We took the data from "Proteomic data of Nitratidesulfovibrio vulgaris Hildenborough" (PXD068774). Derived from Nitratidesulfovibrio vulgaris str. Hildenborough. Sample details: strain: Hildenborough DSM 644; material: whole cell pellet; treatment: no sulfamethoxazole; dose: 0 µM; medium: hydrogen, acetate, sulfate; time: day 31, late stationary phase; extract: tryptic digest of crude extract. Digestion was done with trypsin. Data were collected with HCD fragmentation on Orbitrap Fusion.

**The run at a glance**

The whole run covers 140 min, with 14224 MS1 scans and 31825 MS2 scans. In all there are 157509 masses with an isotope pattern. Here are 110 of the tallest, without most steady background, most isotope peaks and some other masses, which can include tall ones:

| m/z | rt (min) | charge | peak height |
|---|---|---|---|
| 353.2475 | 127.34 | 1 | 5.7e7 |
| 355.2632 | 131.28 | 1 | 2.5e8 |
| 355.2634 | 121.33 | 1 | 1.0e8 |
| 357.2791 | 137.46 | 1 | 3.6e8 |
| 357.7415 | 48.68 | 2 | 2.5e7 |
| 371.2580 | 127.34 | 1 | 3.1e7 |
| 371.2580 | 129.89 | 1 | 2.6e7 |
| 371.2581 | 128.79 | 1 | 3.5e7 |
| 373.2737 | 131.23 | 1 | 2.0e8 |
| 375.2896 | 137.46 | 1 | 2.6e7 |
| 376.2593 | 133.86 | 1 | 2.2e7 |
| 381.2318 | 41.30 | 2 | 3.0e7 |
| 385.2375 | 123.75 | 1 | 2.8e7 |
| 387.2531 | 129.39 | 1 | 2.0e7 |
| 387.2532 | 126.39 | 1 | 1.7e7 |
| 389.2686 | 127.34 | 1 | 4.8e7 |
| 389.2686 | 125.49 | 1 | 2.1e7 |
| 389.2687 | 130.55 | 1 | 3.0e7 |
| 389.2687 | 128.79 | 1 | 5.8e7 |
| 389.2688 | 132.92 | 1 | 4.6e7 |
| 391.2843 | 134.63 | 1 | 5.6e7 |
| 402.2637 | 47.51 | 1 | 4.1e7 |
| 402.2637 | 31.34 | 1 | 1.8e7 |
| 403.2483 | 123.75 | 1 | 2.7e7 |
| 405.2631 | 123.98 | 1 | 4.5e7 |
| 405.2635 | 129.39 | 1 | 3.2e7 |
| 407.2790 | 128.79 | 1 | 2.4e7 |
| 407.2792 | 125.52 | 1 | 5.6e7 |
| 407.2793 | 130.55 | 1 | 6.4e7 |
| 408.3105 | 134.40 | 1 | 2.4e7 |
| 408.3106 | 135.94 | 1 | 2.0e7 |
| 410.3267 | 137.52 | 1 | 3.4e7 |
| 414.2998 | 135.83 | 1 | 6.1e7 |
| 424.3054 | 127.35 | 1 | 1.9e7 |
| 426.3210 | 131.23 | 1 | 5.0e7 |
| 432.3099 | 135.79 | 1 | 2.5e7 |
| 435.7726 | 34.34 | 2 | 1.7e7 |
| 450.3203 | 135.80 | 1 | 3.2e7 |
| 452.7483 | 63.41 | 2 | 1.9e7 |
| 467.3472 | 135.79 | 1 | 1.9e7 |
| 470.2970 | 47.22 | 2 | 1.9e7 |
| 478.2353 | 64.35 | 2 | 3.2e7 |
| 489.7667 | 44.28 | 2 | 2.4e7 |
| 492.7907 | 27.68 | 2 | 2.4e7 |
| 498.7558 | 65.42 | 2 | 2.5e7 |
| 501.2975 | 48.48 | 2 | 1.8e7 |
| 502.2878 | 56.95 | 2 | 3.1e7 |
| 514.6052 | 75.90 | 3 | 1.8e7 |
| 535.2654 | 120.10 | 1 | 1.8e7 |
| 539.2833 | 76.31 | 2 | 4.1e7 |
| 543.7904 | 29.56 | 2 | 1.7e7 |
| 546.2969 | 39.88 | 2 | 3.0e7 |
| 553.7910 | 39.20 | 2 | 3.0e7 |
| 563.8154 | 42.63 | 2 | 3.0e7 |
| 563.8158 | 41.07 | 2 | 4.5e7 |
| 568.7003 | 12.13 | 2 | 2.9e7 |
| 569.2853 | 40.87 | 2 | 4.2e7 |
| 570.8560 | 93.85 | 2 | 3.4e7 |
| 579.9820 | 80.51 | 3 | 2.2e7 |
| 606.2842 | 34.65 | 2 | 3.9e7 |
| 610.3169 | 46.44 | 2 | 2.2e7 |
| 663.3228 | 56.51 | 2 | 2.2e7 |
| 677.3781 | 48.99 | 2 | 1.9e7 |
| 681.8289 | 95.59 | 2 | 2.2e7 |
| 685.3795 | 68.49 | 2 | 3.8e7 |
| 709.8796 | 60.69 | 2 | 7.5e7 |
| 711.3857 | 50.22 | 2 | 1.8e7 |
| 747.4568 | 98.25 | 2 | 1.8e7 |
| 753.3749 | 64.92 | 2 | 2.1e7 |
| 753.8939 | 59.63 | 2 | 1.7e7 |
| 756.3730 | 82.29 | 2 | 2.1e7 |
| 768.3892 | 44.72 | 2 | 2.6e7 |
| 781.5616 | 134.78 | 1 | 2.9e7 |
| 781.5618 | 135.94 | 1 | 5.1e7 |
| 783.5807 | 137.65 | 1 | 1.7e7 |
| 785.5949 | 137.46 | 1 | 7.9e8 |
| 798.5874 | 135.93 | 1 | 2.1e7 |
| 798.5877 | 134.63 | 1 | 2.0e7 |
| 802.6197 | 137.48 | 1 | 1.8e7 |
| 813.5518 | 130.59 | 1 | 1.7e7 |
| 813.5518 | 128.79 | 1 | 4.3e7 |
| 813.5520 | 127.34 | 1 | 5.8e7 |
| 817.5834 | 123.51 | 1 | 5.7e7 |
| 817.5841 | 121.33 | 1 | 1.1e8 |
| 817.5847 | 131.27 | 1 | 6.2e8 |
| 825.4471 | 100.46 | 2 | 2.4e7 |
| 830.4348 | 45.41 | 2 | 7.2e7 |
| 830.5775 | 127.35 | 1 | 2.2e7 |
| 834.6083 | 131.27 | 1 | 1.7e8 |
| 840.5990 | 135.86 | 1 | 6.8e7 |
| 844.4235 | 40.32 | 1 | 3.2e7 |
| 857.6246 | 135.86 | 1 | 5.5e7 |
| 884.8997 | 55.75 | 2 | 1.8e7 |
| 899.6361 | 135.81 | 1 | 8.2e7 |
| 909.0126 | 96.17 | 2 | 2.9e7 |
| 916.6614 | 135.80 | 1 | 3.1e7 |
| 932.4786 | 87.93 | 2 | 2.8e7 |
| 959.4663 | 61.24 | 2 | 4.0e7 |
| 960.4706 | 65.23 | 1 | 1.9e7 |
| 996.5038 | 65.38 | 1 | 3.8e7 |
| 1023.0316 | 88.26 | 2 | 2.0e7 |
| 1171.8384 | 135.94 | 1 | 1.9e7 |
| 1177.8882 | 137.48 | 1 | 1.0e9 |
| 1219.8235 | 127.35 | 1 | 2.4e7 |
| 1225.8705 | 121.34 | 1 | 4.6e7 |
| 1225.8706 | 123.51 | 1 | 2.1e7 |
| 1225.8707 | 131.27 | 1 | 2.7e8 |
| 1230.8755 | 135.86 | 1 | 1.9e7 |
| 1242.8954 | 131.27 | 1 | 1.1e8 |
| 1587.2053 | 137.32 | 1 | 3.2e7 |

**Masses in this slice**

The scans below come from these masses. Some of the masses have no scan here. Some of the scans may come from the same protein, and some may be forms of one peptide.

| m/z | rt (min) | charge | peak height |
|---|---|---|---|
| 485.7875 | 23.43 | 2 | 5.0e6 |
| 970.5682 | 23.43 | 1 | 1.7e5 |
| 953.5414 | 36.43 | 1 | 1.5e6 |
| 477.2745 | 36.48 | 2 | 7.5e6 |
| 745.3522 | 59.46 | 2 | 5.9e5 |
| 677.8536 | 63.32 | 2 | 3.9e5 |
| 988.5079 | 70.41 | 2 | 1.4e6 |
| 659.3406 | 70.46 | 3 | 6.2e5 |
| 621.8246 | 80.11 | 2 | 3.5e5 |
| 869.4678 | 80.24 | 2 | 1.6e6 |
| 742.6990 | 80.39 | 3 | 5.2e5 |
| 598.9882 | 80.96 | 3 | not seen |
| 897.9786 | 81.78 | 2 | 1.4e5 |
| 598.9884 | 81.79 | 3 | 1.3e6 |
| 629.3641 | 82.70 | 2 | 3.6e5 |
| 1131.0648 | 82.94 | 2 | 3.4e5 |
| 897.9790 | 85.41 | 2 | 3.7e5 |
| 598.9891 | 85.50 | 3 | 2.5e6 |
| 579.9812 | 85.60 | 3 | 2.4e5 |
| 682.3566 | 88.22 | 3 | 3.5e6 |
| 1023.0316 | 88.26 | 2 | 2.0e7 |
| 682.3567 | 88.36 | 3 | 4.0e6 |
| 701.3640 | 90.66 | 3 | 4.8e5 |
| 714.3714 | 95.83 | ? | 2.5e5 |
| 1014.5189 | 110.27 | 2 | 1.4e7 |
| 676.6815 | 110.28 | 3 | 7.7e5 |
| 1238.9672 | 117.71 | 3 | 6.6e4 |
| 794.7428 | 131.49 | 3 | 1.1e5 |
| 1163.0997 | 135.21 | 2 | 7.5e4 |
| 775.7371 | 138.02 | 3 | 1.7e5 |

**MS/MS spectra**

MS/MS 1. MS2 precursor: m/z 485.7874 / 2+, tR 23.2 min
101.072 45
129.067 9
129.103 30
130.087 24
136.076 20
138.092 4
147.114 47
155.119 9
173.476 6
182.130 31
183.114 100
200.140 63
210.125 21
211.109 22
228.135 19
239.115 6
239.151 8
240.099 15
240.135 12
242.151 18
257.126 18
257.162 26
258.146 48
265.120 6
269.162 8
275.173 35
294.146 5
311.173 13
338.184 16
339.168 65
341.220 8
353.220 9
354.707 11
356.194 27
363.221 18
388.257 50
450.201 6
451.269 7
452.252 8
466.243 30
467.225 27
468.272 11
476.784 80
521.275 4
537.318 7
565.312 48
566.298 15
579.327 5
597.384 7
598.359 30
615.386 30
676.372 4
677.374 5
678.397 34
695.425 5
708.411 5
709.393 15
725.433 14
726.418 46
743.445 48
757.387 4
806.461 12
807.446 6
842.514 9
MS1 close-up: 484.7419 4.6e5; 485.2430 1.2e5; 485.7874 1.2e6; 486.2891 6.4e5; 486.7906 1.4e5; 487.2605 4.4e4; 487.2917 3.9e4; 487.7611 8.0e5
Sequence: QVQQVLQK, firm
Source protein: ATP synthase subunit beta (atpD, Q72E04)
Peaks accounted for: precursor-H2O^2 = 476.784 | b3-NH3 = 339.168 | a2 = 200.140 | y3 = 388.257 | y2-NH3 = 258.146 | y6 = 743.445 | b5-H2O = 565.312 | y1 = 147.114 | y6-NH3 = 726.418 | a1 = 101.072 | y2 = 275.173 | b6-H2O = 678.397 | b4-H2O = 466.243 | y5-NH3 = 598.359 | y5 = 615.386 | y1-H2O = 129.103 | b4-NH3 = 467.225 | b3 = 356.194 | y2-H2O = 257.162 | y1-NH3 = 130.087 | b2-NH3 = 211.109 | b2-H2O = 210.125 | b2 = 228.135 | int(LQ) = 242.151 | int(QQ) = 257.126 | b3-H2O = 338.184 | b5-NH3 = 566.298 | b7-H2O = 806.461 | y7 = 842.514 | int(QVL) = 341.220 | b7-NH3 = 807.446

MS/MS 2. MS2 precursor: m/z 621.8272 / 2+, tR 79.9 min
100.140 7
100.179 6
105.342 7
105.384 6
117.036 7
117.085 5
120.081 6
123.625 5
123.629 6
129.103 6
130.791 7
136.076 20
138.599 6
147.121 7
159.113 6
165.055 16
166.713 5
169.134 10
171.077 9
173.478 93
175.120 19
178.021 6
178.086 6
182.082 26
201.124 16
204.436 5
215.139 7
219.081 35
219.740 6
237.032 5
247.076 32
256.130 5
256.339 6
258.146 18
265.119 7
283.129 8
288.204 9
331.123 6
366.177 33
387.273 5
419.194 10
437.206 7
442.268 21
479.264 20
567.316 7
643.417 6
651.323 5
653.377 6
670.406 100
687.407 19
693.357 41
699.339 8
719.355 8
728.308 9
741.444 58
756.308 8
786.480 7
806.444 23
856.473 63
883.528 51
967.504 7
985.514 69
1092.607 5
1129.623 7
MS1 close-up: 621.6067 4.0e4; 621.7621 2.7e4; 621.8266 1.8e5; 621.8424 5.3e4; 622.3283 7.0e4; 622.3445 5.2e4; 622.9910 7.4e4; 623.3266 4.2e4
Sequence: SGLEDAPWVLR, firm
Source protein: Transferase (DVU_0348, Q72F66)
Peaks accounted for: y5 = 670.406 | y8 = 985.514 | y7 = 856.473 | y6 = 741.444 | y1 = 175.120 | b3 = 258.146 | y2 = 288.204 | y8-H2O = 967.504 | y5-NH3 = 653.377 | y3 = 387.273

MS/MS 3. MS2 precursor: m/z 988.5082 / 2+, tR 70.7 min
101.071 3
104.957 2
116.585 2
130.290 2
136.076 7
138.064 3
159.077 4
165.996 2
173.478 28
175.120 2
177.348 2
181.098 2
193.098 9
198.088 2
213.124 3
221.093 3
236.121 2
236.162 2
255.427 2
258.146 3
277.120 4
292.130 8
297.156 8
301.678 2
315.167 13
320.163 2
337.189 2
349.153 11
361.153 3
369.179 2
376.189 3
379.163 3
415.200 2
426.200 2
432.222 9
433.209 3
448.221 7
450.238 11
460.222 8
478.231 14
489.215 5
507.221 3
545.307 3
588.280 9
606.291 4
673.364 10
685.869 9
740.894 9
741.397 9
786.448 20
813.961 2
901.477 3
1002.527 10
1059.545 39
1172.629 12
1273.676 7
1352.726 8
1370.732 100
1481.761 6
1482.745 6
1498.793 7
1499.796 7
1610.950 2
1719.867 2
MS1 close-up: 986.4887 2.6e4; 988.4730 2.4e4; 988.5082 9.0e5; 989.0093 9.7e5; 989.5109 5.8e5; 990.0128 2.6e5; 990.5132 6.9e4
Sequence: SAVGYQPTLGTDLGALQER, firm
Source protein: ATP synthase subunit beta (atpD, Q72E04)
Peaks accounted for: y13 = 1370.732 | y10 = 1059.545 | y7 = 786.448 | b5 = 478.231 | b4 = 315.167 | y11 = 1172.629 | int(GYQ) = 349.153 | a5 = 450.238 | y9 = 1002.527 | y6 = 673.364 | y14-H2O^2 M+1 = 741.397 | y14-H2O^2 = 740.894 | int(GY-CO) = 193.098 | y13^2 = 685.869 | b6-H2O = 588.280 | y3 = 432.222 | b4-H2O = 297.156 | int(YQ) = 292.130 | y13-H2O = 1352.726 | b5-H2O = 460.222 | y14 M+1 = 1499.796 | imm Y = 136.076 | y12 = 1273.676 | y14 = 1498.793 | int(VGYQ) = 448.221 | y14-NH3 = 1481.761 | b6 = 606.291 | b2 = 159.077 | b3 = 258.146 | int(GY) = 221.093 | y8 = 901.477 | imm Q = 101.071 | y4 = 545.307 | y1 = 175.120 | int(VGY) = 320.163 | y3-NH3 = 415.200

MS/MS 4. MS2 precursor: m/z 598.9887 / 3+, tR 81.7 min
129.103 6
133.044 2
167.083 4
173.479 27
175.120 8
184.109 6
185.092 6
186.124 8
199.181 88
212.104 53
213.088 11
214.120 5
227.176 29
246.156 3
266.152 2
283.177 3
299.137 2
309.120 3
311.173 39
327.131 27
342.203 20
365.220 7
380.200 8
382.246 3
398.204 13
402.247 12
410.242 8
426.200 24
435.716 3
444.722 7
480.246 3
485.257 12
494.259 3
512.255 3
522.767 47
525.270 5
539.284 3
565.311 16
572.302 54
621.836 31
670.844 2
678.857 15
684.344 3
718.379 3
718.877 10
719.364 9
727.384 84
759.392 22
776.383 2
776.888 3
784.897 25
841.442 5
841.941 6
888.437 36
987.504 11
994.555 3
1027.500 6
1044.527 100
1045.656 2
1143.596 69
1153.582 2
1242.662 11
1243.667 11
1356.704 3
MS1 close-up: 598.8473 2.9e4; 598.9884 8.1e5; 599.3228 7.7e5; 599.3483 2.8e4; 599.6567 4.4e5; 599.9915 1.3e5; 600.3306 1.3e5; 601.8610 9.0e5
Sequence: ILDPNVVGVEH(cam)YGVAR, good
Source protein: ATP synthase subunit beta (atpD, Q72E04)
Peaks accounted for: y9 = 1044.527 | a2 = 199.181 | y13^2 = 727.384 | y10 = 1143.596 | y10^2 = 572.302 | int(PN) = 212.104 | y9^2 = 522.767 | int(PNV) = 311.173 | y7 = 888.437 | y11^2 = 621.836 | b2 = 227.176 | int(DPN) = 327.131 | y14^2 = 784.897 | int(DPNV) = 426.200 | y6 = 759.392 | b3 = 342.203 | y5 = 565.311 | y12^2 = 678.857 | y13^3 = 485.257 | y4 = 402.247 | y11 M+1 = 1243.667 | y11 = 1242.662 | y8 = 987.504 | int(DP) = 213.088 | y13-NH3^2 = 718.877 | y1 = 175.120 | int(PNVV) = 410.242 | int(NV-CO) = 186.124 | y6^2 = 380.200 | y7^2 = 444.722 | y15^2 M+1 = 841.941 | int(DP-CO) = 185.092 | y9-NH3 = 1027.500 | int(PN-CO) = 184.109 | y15^2 = 841.442 | int(NV) = 214.120 | y8^2 = 494.259 | y12 = 1356.704 | y14-NH3^2 M+1 = 776.888 | y2 = 246.156 | y7-H2O^2 = 435.716 | y13-H2O^2 = 718.379 | y14-NH3^2 = 776.383

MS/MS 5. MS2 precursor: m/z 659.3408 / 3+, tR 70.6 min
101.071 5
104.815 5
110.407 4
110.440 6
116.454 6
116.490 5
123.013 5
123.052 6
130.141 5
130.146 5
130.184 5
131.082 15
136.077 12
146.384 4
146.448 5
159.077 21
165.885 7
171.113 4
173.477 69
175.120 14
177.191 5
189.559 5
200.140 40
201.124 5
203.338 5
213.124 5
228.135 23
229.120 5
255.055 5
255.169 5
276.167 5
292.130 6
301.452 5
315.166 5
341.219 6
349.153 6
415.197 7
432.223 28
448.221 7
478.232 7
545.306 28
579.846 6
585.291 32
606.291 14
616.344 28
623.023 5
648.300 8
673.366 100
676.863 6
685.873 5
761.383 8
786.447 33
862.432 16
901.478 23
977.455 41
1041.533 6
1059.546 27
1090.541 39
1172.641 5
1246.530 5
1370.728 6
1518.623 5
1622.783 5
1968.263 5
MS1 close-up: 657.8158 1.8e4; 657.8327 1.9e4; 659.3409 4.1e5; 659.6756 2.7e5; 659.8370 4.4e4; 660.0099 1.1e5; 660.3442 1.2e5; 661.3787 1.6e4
Same neutral mass as scan 3, at another charge and at about the same time. Shared peaks include scan 3's y4, y6, y7, y8, y10, y11, y13 and y13^2.
Sequence: SAVGYQPTLGTDLGALQER, firm
Source protein: ATP synthase subunit beta (atpD, Q72E04)
Peaks accounted for: y6 = 673.366 | y7 = 786.447 | int(PTLGTD) = 585.291 | y3 = 432.223 | y4 = 545.306 | y5 = 616.344 | y10 = 1059.546 | int(AVG) = 228.135 | y8 = 901.478 | b2 = 159.077 | a2 = 131.082 | y1 = 175.120 | b6 = 606.291 | imm Y = 136.077 | b5 = 478.232 | y3-NH3 = 415.197 | int(VGYQ) = 448.221 | y13 = 1370.728 | y13-H2O^2 = 676.863 | y10-H2O = 1041.533 | int(YQ) = 292.130 | int(GYQ) = 349.153 | int(DL) = 229.120 | y13^2 = 685.873 | b4 = 315.166 | y11 = 1172.641 | imm Q = 101.071 | int(DL-CO) = 201.124 | int(AV) = 171.113

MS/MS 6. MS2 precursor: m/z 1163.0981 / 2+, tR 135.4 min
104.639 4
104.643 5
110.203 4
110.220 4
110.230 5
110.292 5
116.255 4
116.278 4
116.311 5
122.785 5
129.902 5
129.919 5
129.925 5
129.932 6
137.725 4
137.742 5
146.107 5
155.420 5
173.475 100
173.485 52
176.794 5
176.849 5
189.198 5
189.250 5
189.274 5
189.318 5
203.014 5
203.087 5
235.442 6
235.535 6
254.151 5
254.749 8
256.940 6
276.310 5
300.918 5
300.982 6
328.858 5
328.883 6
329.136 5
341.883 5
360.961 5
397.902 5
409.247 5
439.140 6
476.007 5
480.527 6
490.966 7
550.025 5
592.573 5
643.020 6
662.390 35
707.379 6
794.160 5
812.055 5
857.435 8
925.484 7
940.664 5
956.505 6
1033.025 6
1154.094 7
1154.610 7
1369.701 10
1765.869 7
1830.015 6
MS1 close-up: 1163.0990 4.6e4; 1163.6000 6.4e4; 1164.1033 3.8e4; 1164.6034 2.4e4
Sequence: FLSQPFHVAETFTGTPGVYVK, good
Source protein: ATP synthase subunit beta (atpD, Q72E04)
Peaks accounted for: y6 = 662.390 | y13 = 1369.701 | b7 = 857.435 | y17^2 = 925.484 | precursor-H2O^2 = 1154.094 | y19^2 = 1033.025 | b8 = 956.505 | y3 = 409.247

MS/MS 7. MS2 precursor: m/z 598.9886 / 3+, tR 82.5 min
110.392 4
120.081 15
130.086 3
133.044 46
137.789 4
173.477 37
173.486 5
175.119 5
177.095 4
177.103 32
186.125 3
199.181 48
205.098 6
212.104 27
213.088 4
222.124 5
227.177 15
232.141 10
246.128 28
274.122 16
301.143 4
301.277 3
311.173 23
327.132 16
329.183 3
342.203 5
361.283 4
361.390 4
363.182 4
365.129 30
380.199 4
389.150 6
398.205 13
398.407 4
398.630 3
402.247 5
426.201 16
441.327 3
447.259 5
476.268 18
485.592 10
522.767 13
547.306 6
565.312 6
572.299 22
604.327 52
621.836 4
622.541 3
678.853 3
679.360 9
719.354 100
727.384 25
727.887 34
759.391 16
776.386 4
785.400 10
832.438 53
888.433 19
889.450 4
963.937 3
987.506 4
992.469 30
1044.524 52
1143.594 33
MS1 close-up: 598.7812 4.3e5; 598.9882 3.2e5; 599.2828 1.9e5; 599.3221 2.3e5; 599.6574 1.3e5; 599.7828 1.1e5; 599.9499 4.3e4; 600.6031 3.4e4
Same precursor as scan 4. The peaks in common include that scan's y8, y9, y9^2, y10, y10^2, y11^2, y12^2 and y13^2.
Sequence: ILDPNVVGVEH(cam)YGVAR, good
Source protein: ATP synthase subunit beta (atpD, Q72E04)
Peaks accounted for: y15-H2O^2 = 832.438 | y9 = 1044.524 | a2 = 199.181 | y13^2 M+1 = 727.887 | y10 = 1143.594 | y13^2 = 727.384 | int(PNV) = 311.173 | y10^2 = 572.299 | y7 = 888.433 | int(DPN) = 327.132 | int(DPNV) = 426.201 | y6 = 759.391 | b2 = 227.177 | y9^2 = 522.767 | y5 = 565.312 | y1 = 175.119 | b3 = 342.203 | y4 = 402.247 | y11^2 = 621.836 | y8 = 987.506 | y6^2 = 380.199 | y14-NH3^2 = 776.386 | y12^2 = 678.853

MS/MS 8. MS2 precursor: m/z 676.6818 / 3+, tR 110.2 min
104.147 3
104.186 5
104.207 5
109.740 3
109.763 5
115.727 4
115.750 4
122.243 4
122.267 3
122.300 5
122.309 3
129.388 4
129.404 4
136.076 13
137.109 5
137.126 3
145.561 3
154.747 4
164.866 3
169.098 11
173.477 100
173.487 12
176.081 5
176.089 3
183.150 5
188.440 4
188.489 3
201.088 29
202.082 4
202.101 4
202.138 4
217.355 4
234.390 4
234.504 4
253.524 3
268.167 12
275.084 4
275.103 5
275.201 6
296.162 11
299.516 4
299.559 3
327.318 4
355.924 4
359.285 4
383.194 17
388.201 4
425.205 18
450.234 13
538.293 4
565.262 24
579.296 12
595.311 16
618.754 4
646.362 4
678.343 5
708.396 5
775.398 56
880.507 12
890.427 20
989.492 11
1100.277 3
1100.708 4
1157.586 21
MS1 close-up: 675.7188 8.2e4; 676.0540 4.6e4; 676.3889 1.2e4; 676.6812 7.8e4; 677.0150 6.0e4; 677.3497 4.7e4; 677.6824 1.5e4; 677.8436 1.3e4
Sequence: (pyro)-QIAELGIYPAVDPLDSTSR, firm
Source protein: ATP synthase subunit beta (atpD, Q72E04)
Peaks accounted for: y7 = 775.398 | int(AE) = 201.088 | y5 = 565.262 | y11 = 1157.586 | y8 = 890.427 | b4 = 425.205 | int(PAVD) = 383.194 | b6 = 595.311 | y4 = 450.234 | imm Y = 136.076 | a3 = 268.167 | y11^2 = 579.296 | b3 = 296.162 | y9 = 989.492 | int(PA) = 169.098 | b7 = 708.396 | y6 = 678.343 | y7^2 = 388.201 | b5 = 538.293

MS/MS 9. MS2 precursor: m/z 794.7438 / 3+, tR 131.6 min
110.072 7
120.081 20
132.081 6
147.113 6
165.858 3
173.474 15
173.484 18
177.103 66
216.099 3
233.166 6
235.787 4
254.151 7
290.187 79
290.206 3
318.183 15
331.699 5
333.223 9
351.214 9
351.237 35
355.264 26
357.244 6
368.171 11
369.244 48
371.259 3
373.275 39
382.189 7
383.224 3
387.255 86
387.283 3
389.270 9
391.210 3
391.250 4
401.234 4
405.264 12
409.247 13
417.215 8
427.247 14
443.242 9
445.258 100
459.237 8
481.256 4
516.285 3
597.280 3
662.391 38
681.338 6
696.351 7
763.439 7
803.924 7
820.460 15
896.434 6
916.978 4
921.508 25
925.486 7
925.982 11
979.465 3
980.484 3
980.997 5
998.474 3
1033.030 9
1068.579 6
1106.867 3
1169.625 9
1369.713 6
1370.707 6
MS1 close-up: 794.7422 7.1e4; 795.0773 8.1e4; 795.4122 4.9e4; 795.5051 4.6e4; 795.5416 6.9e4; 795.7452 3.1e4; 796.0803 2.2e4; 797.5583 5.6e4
Relative to scan 6, the neutral mass is about 57.03 Da heavier. The peaks in common include scan 6's y3, y6, y13, y17^2 and y19^2.
Sequence: (cam)-FLSQPFHVAETFTGTPGVYVK, fair
Source protein: ATP synthase subunit beta (atpD, Q72E04), if the peptide is right
Peaks accounted for: a2 = 290.187 | a1 = 177.103 | y6 = 662.391 | y9 = 921.508 | imm F = 120.081 | y8 = 820.460 | b2 = 318.183 | y3 = 409.247 | y17^2 M+1 = 925.982 | y19^2 = 1033.030 | y11 = 1169.625 | int(PGVY) = 417.215 | int(PFH) = 382.189 | y7 = 763.439 | int(PGV) = 254.151 | imm H = 110.072 | y17^2 = 925.486 | y13 M+1 = 1370.707 | int(PFHVAE) = 681.338 | y1 = 147.113 | y13 = 1369.713 | y10 = 1068.579 | y6^2 = 331.699 | y18-NH3^2 = 980.997 | int(PFHV) = 481.256 | int(PGVYV) = 516.285

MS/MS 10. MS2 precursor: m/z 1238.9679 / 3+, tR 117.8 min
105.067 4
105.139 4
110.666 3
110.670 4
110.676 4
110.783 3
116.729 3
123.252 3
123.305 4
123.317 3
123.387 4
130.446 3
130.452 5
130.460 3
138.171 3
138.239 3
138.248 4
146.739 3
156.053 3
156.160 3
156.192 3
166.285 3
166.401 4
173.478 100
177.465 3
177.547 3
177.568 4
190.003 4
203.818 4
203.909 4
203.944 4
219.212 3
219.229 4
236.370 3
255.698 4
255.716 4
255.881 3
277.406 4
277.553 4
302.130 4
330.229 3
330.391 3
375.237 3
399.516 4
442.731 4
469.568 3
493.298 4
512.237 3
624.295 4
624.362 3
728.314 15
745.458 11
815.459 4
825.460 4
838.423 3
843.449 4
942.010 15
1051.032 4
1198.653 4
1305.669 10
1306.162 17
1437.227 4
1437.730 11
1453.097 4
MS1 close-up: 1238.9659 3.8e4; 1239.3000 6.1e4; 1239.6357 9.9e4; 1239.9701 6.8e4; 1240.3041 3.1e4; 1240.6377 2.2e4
Sequence: GSITSVQAVYVPADDLTDPAPATTFSHLDGTLVLSR, tentative
Source protein: ATP synthase subunit beta (atpD, Q72E04), if the peptide is right
Peaks accounted for: y25^2 M+1 = 1306.162 | y18^2 = 942.010 | y7 = 745.458 | y25^2 = 1305.669 | b9 = 843.449 | b9-H2O = 825.460 | y3 = 375.237

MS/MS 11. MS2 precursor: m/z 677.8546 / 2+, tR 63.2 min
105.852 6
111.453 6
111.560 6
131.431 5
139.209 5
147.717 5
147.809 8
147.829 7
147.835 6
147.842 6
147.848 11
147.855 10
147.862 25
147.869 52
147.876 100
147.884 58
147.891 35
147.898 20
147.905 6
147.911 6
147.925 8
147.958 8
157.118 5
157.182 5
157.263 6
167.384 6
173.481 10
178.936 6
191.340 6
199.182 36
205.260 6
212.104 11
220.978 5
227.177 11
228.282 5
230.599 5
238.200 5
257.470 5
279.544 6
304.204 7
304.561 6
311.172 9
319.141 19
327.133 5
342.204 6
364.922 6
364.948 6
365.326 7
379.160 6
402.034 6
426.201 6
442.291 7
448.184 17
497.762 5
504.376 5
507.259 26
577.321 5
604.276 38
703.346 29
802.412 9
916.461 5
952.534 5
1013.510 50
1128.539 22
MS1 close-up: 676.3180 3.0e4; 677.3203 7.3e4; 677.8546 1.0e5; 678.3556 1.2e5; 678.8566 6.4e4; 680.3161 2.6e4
Relative to scan 7, the neutral mass is about 440.25 Da lighter. Shared peaks include scan 7's b2 and b3. Shifted by that mass, divided by the ion's charge: scan 7's y6 to 319.141 (y2 here), y7 to 448.184 (y3 here), y9 to 604.276 (y5 here), y10 to 703.346 (y6 here), y13^2 to 507.259 (y9^2 here).
Sequence: ILDPNVVGVEHY, firm
Source protein: ATP synthase subunit beta (atpD, Q72E04)
Peaks accounted for: y9 = 1013.510 | y5 = 604.276 | a2 = 199.182 | y6 = 703.346 | y9^2 = 507.259 | y10 = 1128.539 | y2 = 319.141 | y3 = 448.184 | b2 = 227.177 | int(PNV) = 311.172 | y7 = 802.412 | int(DPNV) = 426.201 | b3 = 342.204 | y8 = 916.461 | int(DPN) = 327.133

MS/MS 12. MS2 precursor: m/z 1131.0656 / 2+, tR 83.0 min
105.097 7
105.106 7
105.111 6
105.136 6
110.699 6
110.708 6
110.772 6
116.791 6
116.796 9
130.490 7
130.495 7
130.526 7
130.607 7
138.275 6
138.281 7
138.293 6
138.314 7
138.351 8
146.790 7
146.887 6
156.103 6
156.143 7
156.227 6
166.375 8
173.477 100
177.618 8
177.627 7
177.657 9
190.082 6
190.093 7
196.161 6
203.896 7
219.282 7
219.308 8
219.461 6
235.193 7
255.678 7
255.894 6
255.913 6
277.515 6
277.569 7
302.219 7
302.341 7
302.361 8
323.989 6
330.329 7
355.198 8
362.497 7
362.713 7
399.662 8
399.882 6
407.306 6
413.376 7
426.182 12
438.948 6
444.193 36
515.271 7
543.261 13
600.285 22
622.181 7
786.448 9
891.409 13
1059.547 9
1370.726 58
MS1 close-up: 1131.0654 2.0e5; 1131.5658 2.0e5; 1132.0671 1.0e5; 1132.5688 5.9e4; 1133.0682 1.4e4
Sequence: (cam)-MPSAVGYQPTLGTDLGALQER, tentative
Source protein: ATP synthase subunit beta (atpD, Q72E04), if the peptide is right
Peaks accounted for: y13 = 1370.726 | b4 = 444.193 | b6 = 600.285 | b5 = 543.261 | b8 = 891.409 | b4-H2O = 426.182 | y10 = 1059.547 | y7 = 786.448 | int(PSAV) = 355.198 | a5 = 515.271

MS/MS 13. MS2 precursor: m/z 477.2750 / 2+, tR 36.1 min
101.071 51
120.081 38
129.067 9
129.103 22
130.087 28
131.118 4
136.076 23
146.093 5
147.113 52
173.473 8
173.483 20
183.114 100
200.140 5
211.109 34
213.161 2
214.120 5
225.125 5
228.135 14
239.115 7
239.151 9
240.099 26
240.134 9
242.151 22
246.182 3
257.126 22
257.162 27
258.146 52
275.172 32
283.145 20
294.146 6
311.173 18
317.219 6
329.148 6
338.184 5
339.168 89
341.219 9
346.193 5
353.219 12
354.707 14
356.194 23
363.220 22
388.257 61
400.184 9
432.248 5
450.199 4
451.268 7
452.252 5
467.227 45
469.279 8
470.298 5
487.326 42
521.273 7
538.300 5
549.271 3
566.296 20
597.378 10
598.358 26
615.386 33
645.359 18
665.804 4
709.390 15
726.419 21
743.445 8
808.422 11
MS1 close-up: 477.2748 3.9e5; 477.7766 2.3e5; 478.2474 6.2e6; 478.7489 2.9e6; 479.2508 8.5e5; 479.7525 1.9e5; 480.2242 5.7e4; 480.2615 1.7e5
Relative to scan 1, the neutral mass is about 17.02 Da lighter. The peaks in common include that scan's y1, y2, y3, y5 and y6. Shifted by that mass: that scan's b2 to 211.109, b3 to 339.168.
Sequence: (pyro)-QVQQVLQK, firm
Source protein: ATP synthase subunit beta (atpD, Q72E04)
Peaks accounted for: a2 = 183.114 | b3 = 339.168 | y3 = 388.257 | y2-NH3 = 258.146 | y1 = 147.113 | imm Q = 101.071 | b4 = 467.227 | y4 = 487.326 | b2 = 211.109 | y5 = 615.386 | y2 = 275.172 | y1-NH3 = 130.087 | y2-H2O = 257.162 | y5-NH3 = 598.358 | int(VQQ) = 356.194 | y1-H2O = 129.103 | int(QQ) = 257.126 | int(LQ) = 242.151 | y6-NH3 = 726.419 | b5 = 566.296 | a3 = 311.173 | int(VQ) = 228.135 | int(QVL) = 341.219 | y6 = 743.445 | int(QQVL) = 469.279 | a5 = 538.300 | int(VQ-CO) = 200.140 | y4-NH3 = 470.298 | b4-NH3 = 450.199 | b5-NH3 = 549.271 | int(VL) = 213.161
Probable second peptide in the scan: FYNVDAVK, charge 2, m/z 478.25; its peaks: y2 = 246.182 | y3 = 317.219 | y4 = 432.248 | y6 = 645.359 | y7 = 808.422

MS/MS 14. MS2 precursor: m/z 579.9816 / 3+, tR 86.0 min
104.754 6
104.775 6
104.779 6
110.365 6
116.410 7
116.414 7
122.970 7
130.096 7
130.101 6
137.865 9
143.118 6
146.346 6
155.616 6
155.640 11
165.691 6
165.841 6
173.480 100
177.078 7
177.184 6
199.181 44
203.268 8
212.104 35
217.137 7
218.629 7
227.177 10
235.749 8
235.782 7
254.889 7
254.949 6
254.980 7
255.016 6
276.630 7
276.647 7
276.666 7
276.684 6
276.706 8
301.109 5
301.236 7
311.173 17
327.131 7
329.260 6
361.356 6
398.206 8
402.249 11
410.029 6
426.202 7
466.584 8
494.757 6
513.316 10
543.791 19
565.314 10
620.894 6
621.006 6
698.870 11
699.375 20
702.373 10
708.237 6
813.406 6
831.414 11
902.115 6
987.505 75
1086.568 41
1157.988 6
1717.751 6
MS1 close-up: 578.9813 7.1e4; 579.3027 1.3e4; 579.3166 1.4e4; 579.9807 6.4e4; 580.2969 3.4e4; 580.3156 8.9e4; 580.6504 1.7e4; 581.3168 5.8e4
Compared with scan 7, the neutral mass is about 57.02 Da lighter. Recurring here: that scan's b2, y4 and y5. Shifted by that mass, divided by the ion's charge: that scan's y6 to 702.373, y7 to 831.414, y9 to 987.505, y10 to 1086.568, y10^2 to 543.791.
Sequence: ILDPNVVGVEHYGVAR, firm
Source protein: ATP synthase subunit beta (atpD, Q72E04)
Peaks accounted for: y9 = 987.505 | a2 = 199.181 | y10 = 1086.568 | y10^2 = 543.791 | int(PNV) = 311.173 | y4 = 402.249 | y7 = 831.414 | y13^2 = 698.870 | y5 = 565.314 | y6 = 702.373 | b2 = 227.177 | int(DPNV) = 426.202 | int(DPN) = 327.131 | y7-H2O = 813.406

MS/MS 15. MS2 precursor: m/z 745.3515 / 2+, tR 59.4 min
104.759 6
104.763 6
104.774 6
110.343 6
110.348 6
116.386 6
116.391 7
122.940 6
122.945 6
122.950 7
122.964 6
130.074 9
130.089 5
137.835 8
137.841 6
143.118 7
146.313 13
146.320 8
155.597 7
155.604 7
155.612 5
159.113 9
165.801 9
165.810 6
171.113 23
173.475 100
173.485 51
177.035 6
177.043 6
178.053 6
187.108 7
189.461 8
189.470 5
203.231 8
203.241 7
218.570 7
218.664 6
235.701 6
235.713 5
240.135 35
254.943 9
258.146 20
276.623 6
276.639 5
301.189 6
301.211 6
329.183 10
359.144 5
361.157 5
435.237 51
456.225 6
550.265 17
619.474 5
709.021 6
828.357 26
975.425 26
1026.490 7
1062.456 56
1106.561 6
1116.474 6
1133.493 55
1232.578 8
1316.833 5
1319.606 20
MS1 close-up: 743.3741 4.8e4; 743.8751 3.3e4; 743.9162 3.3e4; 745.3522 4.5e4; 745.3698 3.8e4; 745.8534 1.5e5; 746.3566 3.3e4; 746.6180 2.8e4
Sequence: VASVASFYDDPYR, firm
Source protein: Transferase (DVU_0348, Q72F66)
Peaks accounted for: y8 = 1062.456 | y9 = 1133.493 | y3 = 435.237 | b3-H2O = 240.135 | y6 = 828.357 | y7 = 975.425 | b2 = 171.113 | y11 = 1319.606 | b3 = 258.146 | y4 = 550.265 | int(ASVA) = 329.183 | int(SV-CO) = 159.113 | int(SV) = 187.108 | a2 = 143.118 | y9-NH3 = 1116.474

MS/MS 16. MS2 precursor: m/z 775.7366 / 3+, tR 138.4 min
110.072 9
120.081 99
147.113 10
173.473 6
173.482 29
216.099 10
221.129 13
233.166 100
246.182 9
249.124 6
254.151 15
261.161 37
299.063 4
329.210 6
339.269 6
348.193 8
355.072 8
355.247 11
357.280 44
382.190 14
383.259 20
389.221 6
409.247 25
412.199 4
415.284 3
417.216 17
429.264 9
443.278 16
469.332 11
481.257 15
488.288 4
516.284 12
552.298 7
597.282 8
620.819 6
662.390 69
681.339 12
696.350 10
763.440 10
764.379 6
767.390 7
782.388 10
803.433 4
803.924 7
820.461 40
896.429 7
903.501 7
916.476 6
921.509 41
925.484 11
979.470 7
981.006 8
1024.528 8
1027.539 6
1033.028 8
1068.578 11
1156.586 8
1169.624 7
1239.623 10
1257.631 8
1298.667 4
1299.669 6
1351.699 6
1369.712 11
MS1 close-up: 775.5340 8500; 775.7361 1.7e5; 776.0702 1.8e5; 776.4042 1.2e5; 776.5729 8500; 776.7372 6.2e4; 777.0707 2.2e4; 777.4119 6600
Same neutral mass as scan 6, at another charge, but 3 min later. Recurring here: scan 6's y3, y6, y13, y17^2 and y19^2.
Sequence: FLSQPFHVAETFTGTPGVYVK, firm
Source protein: ATP synthase subunit beta (atpD, Q72E04)
Peaks accounted for: a2 = 233.166 | imm F = 120.081 | y6 = 662.390 | y9 = 921.509 | y8 = 820.461 | b2 = 261.161 | y3 = 409.247 | int(PGVY) = 417.216 | int(PFHV) = 481.257 | int(PGV) = 254.151 | int(PFH) = 382.190 | int(TF-CO) = 221.129 | int(PGVYV) = 516.284 | int(PFHVAE) = 681.339 | y13 = 1369.712 | y17^2 = 925.484 | y10 = 1068.578 | int(SQ) = 216.099 | b11-H2O = 1239.623 | y7 = 763.440 | y1 = 147.113 | imm H = 110.072 | y2 = 246.182 | b10 = 1156.586 | y19^2 = 1033.028 | b3 = 348.193 | y18-NH3^2 = 981.006 | b11 = 1257.631 | int(PFHVA) = 552.298 | y11 = 1169.624 | y9-H2O = 903.501 | b9 = 1027.539 | y17-H2O^2 = 916.476 | y13-H2O = 1351.699 | int(TF) = 249.124 | y12 = 1298.667

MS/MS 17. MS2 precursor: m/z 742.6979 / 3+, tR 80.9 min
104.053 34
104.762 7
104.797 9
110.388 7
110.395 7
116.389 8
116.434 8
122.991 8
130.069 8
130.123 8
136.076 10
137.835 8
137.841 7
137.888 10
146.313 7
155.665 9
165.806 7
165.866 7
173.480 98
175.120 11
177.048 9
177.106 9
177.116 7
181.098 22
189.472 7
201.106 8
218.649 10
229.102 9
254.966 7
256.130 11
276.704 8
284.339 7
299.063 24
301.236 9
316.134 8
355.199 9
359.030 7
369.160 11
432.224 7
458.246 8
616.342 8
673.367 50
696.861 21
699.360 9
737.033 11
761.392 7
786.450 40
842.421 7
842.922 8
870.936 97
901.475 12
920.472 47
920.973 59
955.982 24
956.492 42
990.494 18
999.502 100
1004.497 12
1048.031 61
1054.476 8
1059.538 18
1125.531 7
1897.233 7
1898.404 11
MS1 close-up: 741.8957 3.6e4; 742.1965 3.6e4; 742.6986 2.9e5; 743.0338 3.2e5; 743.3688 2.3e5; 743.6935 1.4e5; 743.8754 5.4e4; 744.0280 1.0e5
Sequence: no reliable match

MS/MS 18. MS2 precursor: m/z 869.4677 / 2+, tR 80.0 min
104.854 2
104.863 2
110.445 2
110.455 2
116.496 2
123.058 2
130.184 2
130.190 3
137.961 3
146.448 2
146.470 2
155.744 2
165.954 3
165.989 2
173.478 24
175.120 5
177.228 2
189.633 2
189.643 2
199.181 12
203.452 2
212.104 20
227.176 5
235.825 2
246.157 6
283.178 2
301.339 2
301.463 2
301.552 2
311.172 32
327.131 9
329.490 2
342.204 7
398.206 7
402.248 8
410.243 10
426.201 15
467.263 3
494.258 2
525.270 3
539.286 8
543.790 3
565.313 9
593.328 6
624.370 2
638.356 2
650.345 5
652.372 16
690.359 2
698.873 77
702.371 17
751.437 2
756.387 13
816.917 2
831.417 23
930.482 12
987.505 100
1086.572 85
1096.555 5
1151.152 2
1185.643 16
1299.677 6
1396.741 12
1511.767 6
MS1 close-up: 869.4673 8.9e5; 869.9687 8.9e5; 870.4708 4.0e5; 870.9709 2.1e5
Same neutral mass as scan 14, in a different charge state, but 6 min earlier. Shared peaks include that scan's y4, y5, y6, y7, y9, y10, y10^2 and y13^2.
Sequence: ILDPNVVGVEHYGVAR, firm
Source protein: ATP synthase subunit beta (atpD, Q72E04)
Peaks accounted for: y9 = 987.505 | y10 = 1086.572 | y13^2 = 698.873 | int(PNV) = 311.172 | y7 = 831.417 | int(PN) = 212.104 | y6 = 702.371 | y11 = 1185.643 | b6 = 652.372 | int(DPNV) = 426.201 | y14^2 = 756.387 | y8 = 930.482 | a2 = 199.181 | y13 = 1396.741 | int(PNVV) = 410.243 | y5 = 565.313 | int(DPN) = 327.131 | y4 = 402.248 | b3 = 342.204 | y12 = 1299.677 | y2 = 246.157 | y14 = 1511.767 | y11^2 = 593.328 | b2 = 227.176 | y1 = 175.120 | y12^2 = 650.345 | int(PNVVG) = 467.263 | y10^2 = 543.790 | b7 = 751.437 | y9^2 = 494.258 | y13-NH3^2 = 690.359 | a6 = 624.370

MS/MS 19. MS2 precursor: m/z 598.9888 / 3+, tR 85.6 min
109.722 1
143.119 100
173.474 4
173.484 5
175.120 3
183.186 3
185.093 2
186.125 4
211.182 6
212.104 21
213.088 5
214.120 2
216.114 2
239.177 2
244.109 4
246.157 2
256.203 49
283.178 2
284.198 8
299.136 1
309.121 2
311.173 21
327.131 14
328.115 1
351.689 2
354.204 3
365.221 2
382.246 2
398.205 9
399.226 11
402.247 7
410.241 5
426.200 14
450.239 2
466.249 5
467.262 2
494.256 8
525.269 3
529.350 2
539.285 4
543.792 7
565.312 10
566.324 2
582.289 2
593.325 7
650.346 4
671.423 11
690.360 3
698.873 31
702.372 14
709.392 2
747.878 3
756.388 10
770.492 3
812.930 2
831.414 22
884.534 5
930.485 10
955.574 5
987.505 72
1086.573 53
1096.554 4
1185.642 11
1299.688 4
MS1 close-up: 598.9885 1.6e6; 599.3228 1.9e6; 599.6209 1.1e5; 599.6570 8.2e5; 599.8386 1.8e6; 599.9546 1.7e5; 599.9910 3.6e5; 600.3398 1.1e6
Same precursor as scan 4, but 4 min later. A modification may sit on another residue here, which would move the fragments between the two sites. The peaks in common include that scan's y1, y2, y4 and y5.
Sequence: (cam)-ILDPNVVGVEHYGVAR, good
Source protein: ATP synthase subunit beta (atpD, Q72E04)
Peaks accounted for: a1 = 143.119 | y9 = 987.505 | y10 = 1086.573 | a2 = 256.203 | y13^2 = 698.873 | y7 = 831.414 | int(PNV) = 311.173 | int(PN) = 212.104 | int(DPN) = 327.131 | int(DPNV) = 426.200 | y6 = 702.372 | y11 = 1185.642 | b3 = 399.226 | y14^2 = 756.388 | y5 = 565.312 | y8 = 930.485 | y9^2 = 494.256 | b2 = 284.198 | y11^2 = 593.325 | y4 = 402.247 | y10^2 = 543.792 | int(PNVV) = 410.241 | y13^3 = 466.249 | int(DP) = 213.088 | y12^2 = 650.346 | y12 = 1299.688 | int(NV-CO) = 186.125 | y1 = 175.120 | y14-NH3^2 = 747.878 | y13-NH3^2 = 690.360 | int(DP-CO) = 185.093 | int(NV) = 214.120 | y2 = 246.157 | b6 = 709.392 | int(PNVVG) = 467.262 | y6^2 = 351.689 | y15^2 = 812.930

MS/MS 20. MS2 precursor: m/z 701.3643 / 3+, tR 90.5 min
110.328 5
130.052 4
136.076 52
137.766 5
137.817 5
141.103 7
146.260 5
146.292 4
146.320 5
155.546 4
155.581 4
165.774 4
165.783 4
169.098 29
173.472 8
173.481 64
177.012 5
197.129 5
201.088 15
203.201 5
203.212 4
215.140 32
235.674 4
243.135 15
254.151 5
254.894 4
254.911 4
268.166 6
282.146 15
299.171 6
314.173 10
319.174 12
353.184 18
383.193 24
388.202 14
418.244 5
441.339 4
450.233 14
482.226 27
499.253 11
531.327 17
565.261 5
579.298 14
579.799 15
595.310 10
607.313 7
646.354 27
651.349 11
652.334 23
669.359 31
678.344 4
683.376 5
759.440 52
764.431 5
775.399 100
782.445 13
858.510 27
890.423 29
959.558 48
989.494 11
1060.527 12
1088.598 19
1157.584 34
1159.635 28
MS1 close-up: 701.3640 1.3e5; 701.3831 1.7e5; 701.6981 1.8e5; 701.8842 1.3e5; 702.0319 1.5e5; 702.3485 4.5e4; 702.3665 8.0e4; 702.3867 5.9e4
Sequence: (cam)-QIAELGIYPAVDPLDSTSR, tentative
Source protein: ATP synthase subunit beta (atpD, Q72E04), if the peptide is right
Peaks accounted for: y7 = 775.399 | imm Y = 136.076 | y11 = 1157.584 | int(EL-CO) = 215.140 | b6 = 669.359 | y8 = 890.423 | int(PA) = 169.098 | b4-NH3 = 482.226 | int(PAVD) = 383.193 | b6-NH3 = 652.334 | b3-NH3 = 353.184 | y11^2 M+1 = 579.799 | b2-NH3 = 282.146 | int(AE) = 201.088 | int(EL) = 243.135 | y4 = 450.233 | y11^2 = 579.298 | y7^2 = 388.202 | b7 = 782.445 | y10 = 1060.527 | y9 = 989.494 | b6-H2O = 651.349 | b4 = 499.253 | int(IAE) = 314.173 | b5-NH3 = 595.310 | int(PA-CO) = 141.103 | int(PAV) = 268.166 | b2 = 299.171 | y5 = 565.261 | b7-H2O = 764.431 | y6 = 678.344

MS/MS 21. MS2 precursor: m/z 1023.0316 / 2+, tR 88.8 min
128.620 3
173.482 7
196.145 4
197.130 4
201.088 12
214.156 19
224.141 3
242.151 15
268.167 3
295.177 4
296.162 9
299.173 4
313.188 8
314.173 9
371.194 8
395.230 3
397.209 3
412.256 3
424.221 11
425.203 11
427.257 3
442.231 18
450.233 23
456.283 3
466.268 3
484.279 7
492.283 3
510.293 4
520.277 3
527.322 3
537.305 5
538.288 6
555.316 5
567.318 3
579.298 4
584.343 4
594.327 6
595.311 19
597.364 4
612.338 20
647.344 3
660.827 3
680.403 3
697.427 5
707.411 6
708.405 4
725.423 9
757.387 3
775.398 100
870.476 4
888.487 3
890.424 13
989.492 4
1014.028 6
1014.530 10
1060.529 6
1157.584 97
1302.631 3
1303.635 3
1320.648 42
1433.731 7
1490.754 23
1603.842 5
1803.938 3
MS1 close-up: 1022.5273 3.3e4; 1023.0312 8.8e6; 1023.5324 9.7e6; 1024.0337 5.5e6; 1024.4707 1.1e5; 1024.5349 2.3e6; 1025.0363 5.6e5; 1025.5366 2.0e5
Relative to scan 8, this peptide measures about 17.03 Da heavier. Shared peaks include scan 8's y4, y7, y8, y9, y11 and y11^2. Shifted by that mass: that scan's b3 to 313.188, b4 to 442.231, b5 to 555.316, b6 to 612.338, b7 to 725.423.
Sequence: QIAELGIYPAVDPLDSTSR, firm
Source protein: ATP synthase subunit beta (atpD, Q72E04)
Peaks accounted for: y7 = 775.398 | y11 = 1157.584 | y12 = 1320.648 | y14 = 1490.754 | y4 = 450.233 | b6 = 612.338 | a2 = 214.156 | b6-NH3 = 595.311 | b4 = 442.231 | b2 = 242.151 | y8 = 890.424 | int(AE) = 201.088 | b4-H2O = 424.221 | b4-NH3 = 425.203 | precursor-NH3^2 = 1014.530 | int(IAE) = 314.173 | b3-NH3 = 296.162 | b7 = 725.423 | b3 = 313.188 | int(AELG) = 371.194 | y13 = 1433.731 | y10 = 1060.529 | b6-H2O = 594.327 | b7-H2O = 707.411 | b5-NH3 = 538.288 | precursor-H2O^2 = 1014.028 | y15 = 1603.842 | b5 = 555.316 | a7 = 697.427 | b5-H2O = 537.305 | y9 = 989.492 | b8-H2O = 870.476 | b3-H2O = 295.177 | y11^2 = 579.298 | a6 = 584.343 | b2-H2O = 224.141 | y7-H2O = 757.387 | int(PAV) = 268.167 | b8 = 888.487 | int(IAEL) = 427.257 | y12^2 = 660.827 | y12-H2O M+1 = 1303.635 | y12-H2O = 1302.631 | a5 = 527.322

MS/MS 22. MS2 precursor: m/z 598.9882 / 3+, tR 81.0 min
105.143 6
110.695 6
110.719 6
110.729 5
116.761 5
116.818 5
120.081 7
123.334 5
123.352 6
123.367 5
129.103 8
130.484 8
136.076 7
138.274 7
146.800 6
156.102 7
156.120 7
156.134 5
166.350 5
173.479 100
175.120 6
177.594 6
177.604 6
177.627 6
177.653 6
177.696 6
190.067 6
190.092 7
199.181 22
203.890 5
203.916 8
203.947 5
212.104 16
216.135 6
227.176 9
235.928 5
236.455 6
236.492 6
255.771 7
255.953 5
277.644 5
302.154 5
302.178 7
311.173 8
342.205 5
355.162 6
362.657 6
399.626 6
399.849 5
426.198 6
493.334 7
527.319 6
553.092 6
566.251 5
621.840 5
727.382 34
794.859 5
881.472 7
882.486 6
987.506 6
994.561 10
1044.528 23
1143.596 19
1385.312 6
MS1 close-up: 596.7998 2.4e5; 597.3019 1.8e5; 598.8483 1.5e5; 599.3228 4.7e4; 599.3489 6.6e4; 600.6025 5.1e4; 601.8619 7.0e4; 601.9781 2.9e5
Sequence: ILDPNVVGVEH(cam)YGVAR, speculative; or ILDPNVVGVE(cam)HYGVAR, speculative
Source protein: ATP synthase subunit beta (atpD, Q72E04), if the peptide is right
Fragments explained for the first candidate: y13^2 = 727.382 | y9 = 1044.528 | a2 = 199.181 | y10 = 1143.596 | b2 = 227.176 | int(PNV) = 311.173 | imm Y = 136.076 | y8 = 987.506 | y1 = 175.120 | int(DPNV) = 426.198 | b3 = 342.205 | y11^2 = 621.840

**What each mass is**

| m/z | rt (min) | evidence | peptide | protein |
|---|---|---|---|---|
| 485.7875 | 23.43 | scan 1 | QVQQVLQK | atpD |
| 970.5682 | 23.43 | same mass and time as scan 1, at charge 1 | QVQQVLQK | atpD |
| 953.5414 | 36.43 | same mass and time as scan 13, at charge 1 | (pyro)-QVQQVLQK | atpD |
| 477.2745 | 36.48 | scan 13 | (pyro)-QVQQVLQK | atpD |
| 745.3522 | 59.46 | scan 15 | VASVASFYDDPYR | Transferase (Q72F66) |
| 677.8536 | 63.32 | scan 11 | ILDPNVVGVEHY | atpD |
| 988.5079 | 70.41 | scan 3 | SAVGYQPTLGTDLGALQER | atpD |
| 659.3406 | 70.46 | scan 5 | SAVGYQPTLGTDLGALQER | atpD |
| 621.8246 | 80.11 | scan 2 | SGLEDAPWVLR | Transferase (Q72F66) |
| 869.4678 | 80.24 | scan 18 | ILDPNVVGVEHYGVAR | atpD |
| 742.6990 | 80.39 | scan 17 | no label | - |
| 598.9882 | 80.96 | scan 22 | ILDPNVVGVEH(cam)YGVAR (only a guess) | atpD, if the peptide is right |
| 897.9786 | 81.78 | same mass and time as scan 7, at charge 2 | ILDPNVVGVEH(cam)YGVAR | atpD |
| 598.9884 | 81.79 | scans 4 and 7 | ILDPNVVGVEH(cam)YGVAR | atpD |
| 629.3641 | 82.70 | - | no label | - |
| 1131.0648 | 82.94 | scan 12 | (cam)-MPSAVGYQPTLGTDLGALQER (only a guess) | atpD, if the peptide is right |
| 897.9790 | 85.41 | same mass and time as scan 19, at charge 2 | (cam)-ILDPNVVGVEHYGVAR | atpD |
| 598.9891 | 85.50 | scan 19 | (cam)-ILDPNVVGVEHYGVAR | atpD |
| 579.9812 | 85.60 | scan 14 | ILDPNVVGVEHYGVAR | atpD |
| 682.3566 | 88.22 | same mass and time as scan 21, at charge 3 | QIAELGIYPAVDPLDSTSR | atpD |
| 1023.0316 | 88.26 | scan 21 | QIAELGIYPAVDPLDSTSR | atpD |
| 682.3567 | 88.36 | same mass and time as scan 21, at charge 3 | QIAELGIYPAVDPLDSTSR | atpD |
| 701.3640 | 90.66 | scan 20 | (cam)-QIAELGIYPAVDPLDSTSR (only a guess) | atpD, if the peptide is right |
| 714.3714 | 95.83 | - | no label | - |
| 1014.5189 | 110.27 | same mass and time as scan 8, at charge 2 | (pyro)-QIAELGIYPAVDPLDSTSR | atpD |
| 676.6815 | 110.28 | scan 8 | (pyro)-QIAELGIYPAVDPLDSTSR | atpD |
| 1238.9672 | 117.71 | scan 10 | GSITSVQAVYVPADDLTDPAPATTFSHLDGTLVLSR (uncertain) | atpD, if the peptide is right |
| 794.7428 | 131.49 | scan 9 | (cam)-FLSQPFHVAETFTGTPGVYVK (uncertain) | atpD, if the peptide is right |
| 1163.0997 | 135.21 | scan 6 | FLSQPFHVAETFTGTPGVYVK | atpD |
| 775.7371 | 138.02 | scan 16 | FLSQPFHVAETFTGTPGVYVK | atpD |

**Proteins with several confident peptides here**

- Scans 1, 3, 4, 5, 6, 7, 8, 11, 13, 14, 16, 18, 19 and 21: 6 peptides of ATP synthase subunit beta (atpD, Q72E04). These scans cover residues 271-289, 332-374 and 407-427 of its 470 residues. Scans 9, 10, 12, 20 and 22 may belong here too.
- Scans 2 and 15: 2 peptides of Transferase (DVU_0348, Q72F66). These scans cover residues 293-305 and 438-448 of its 574 residues.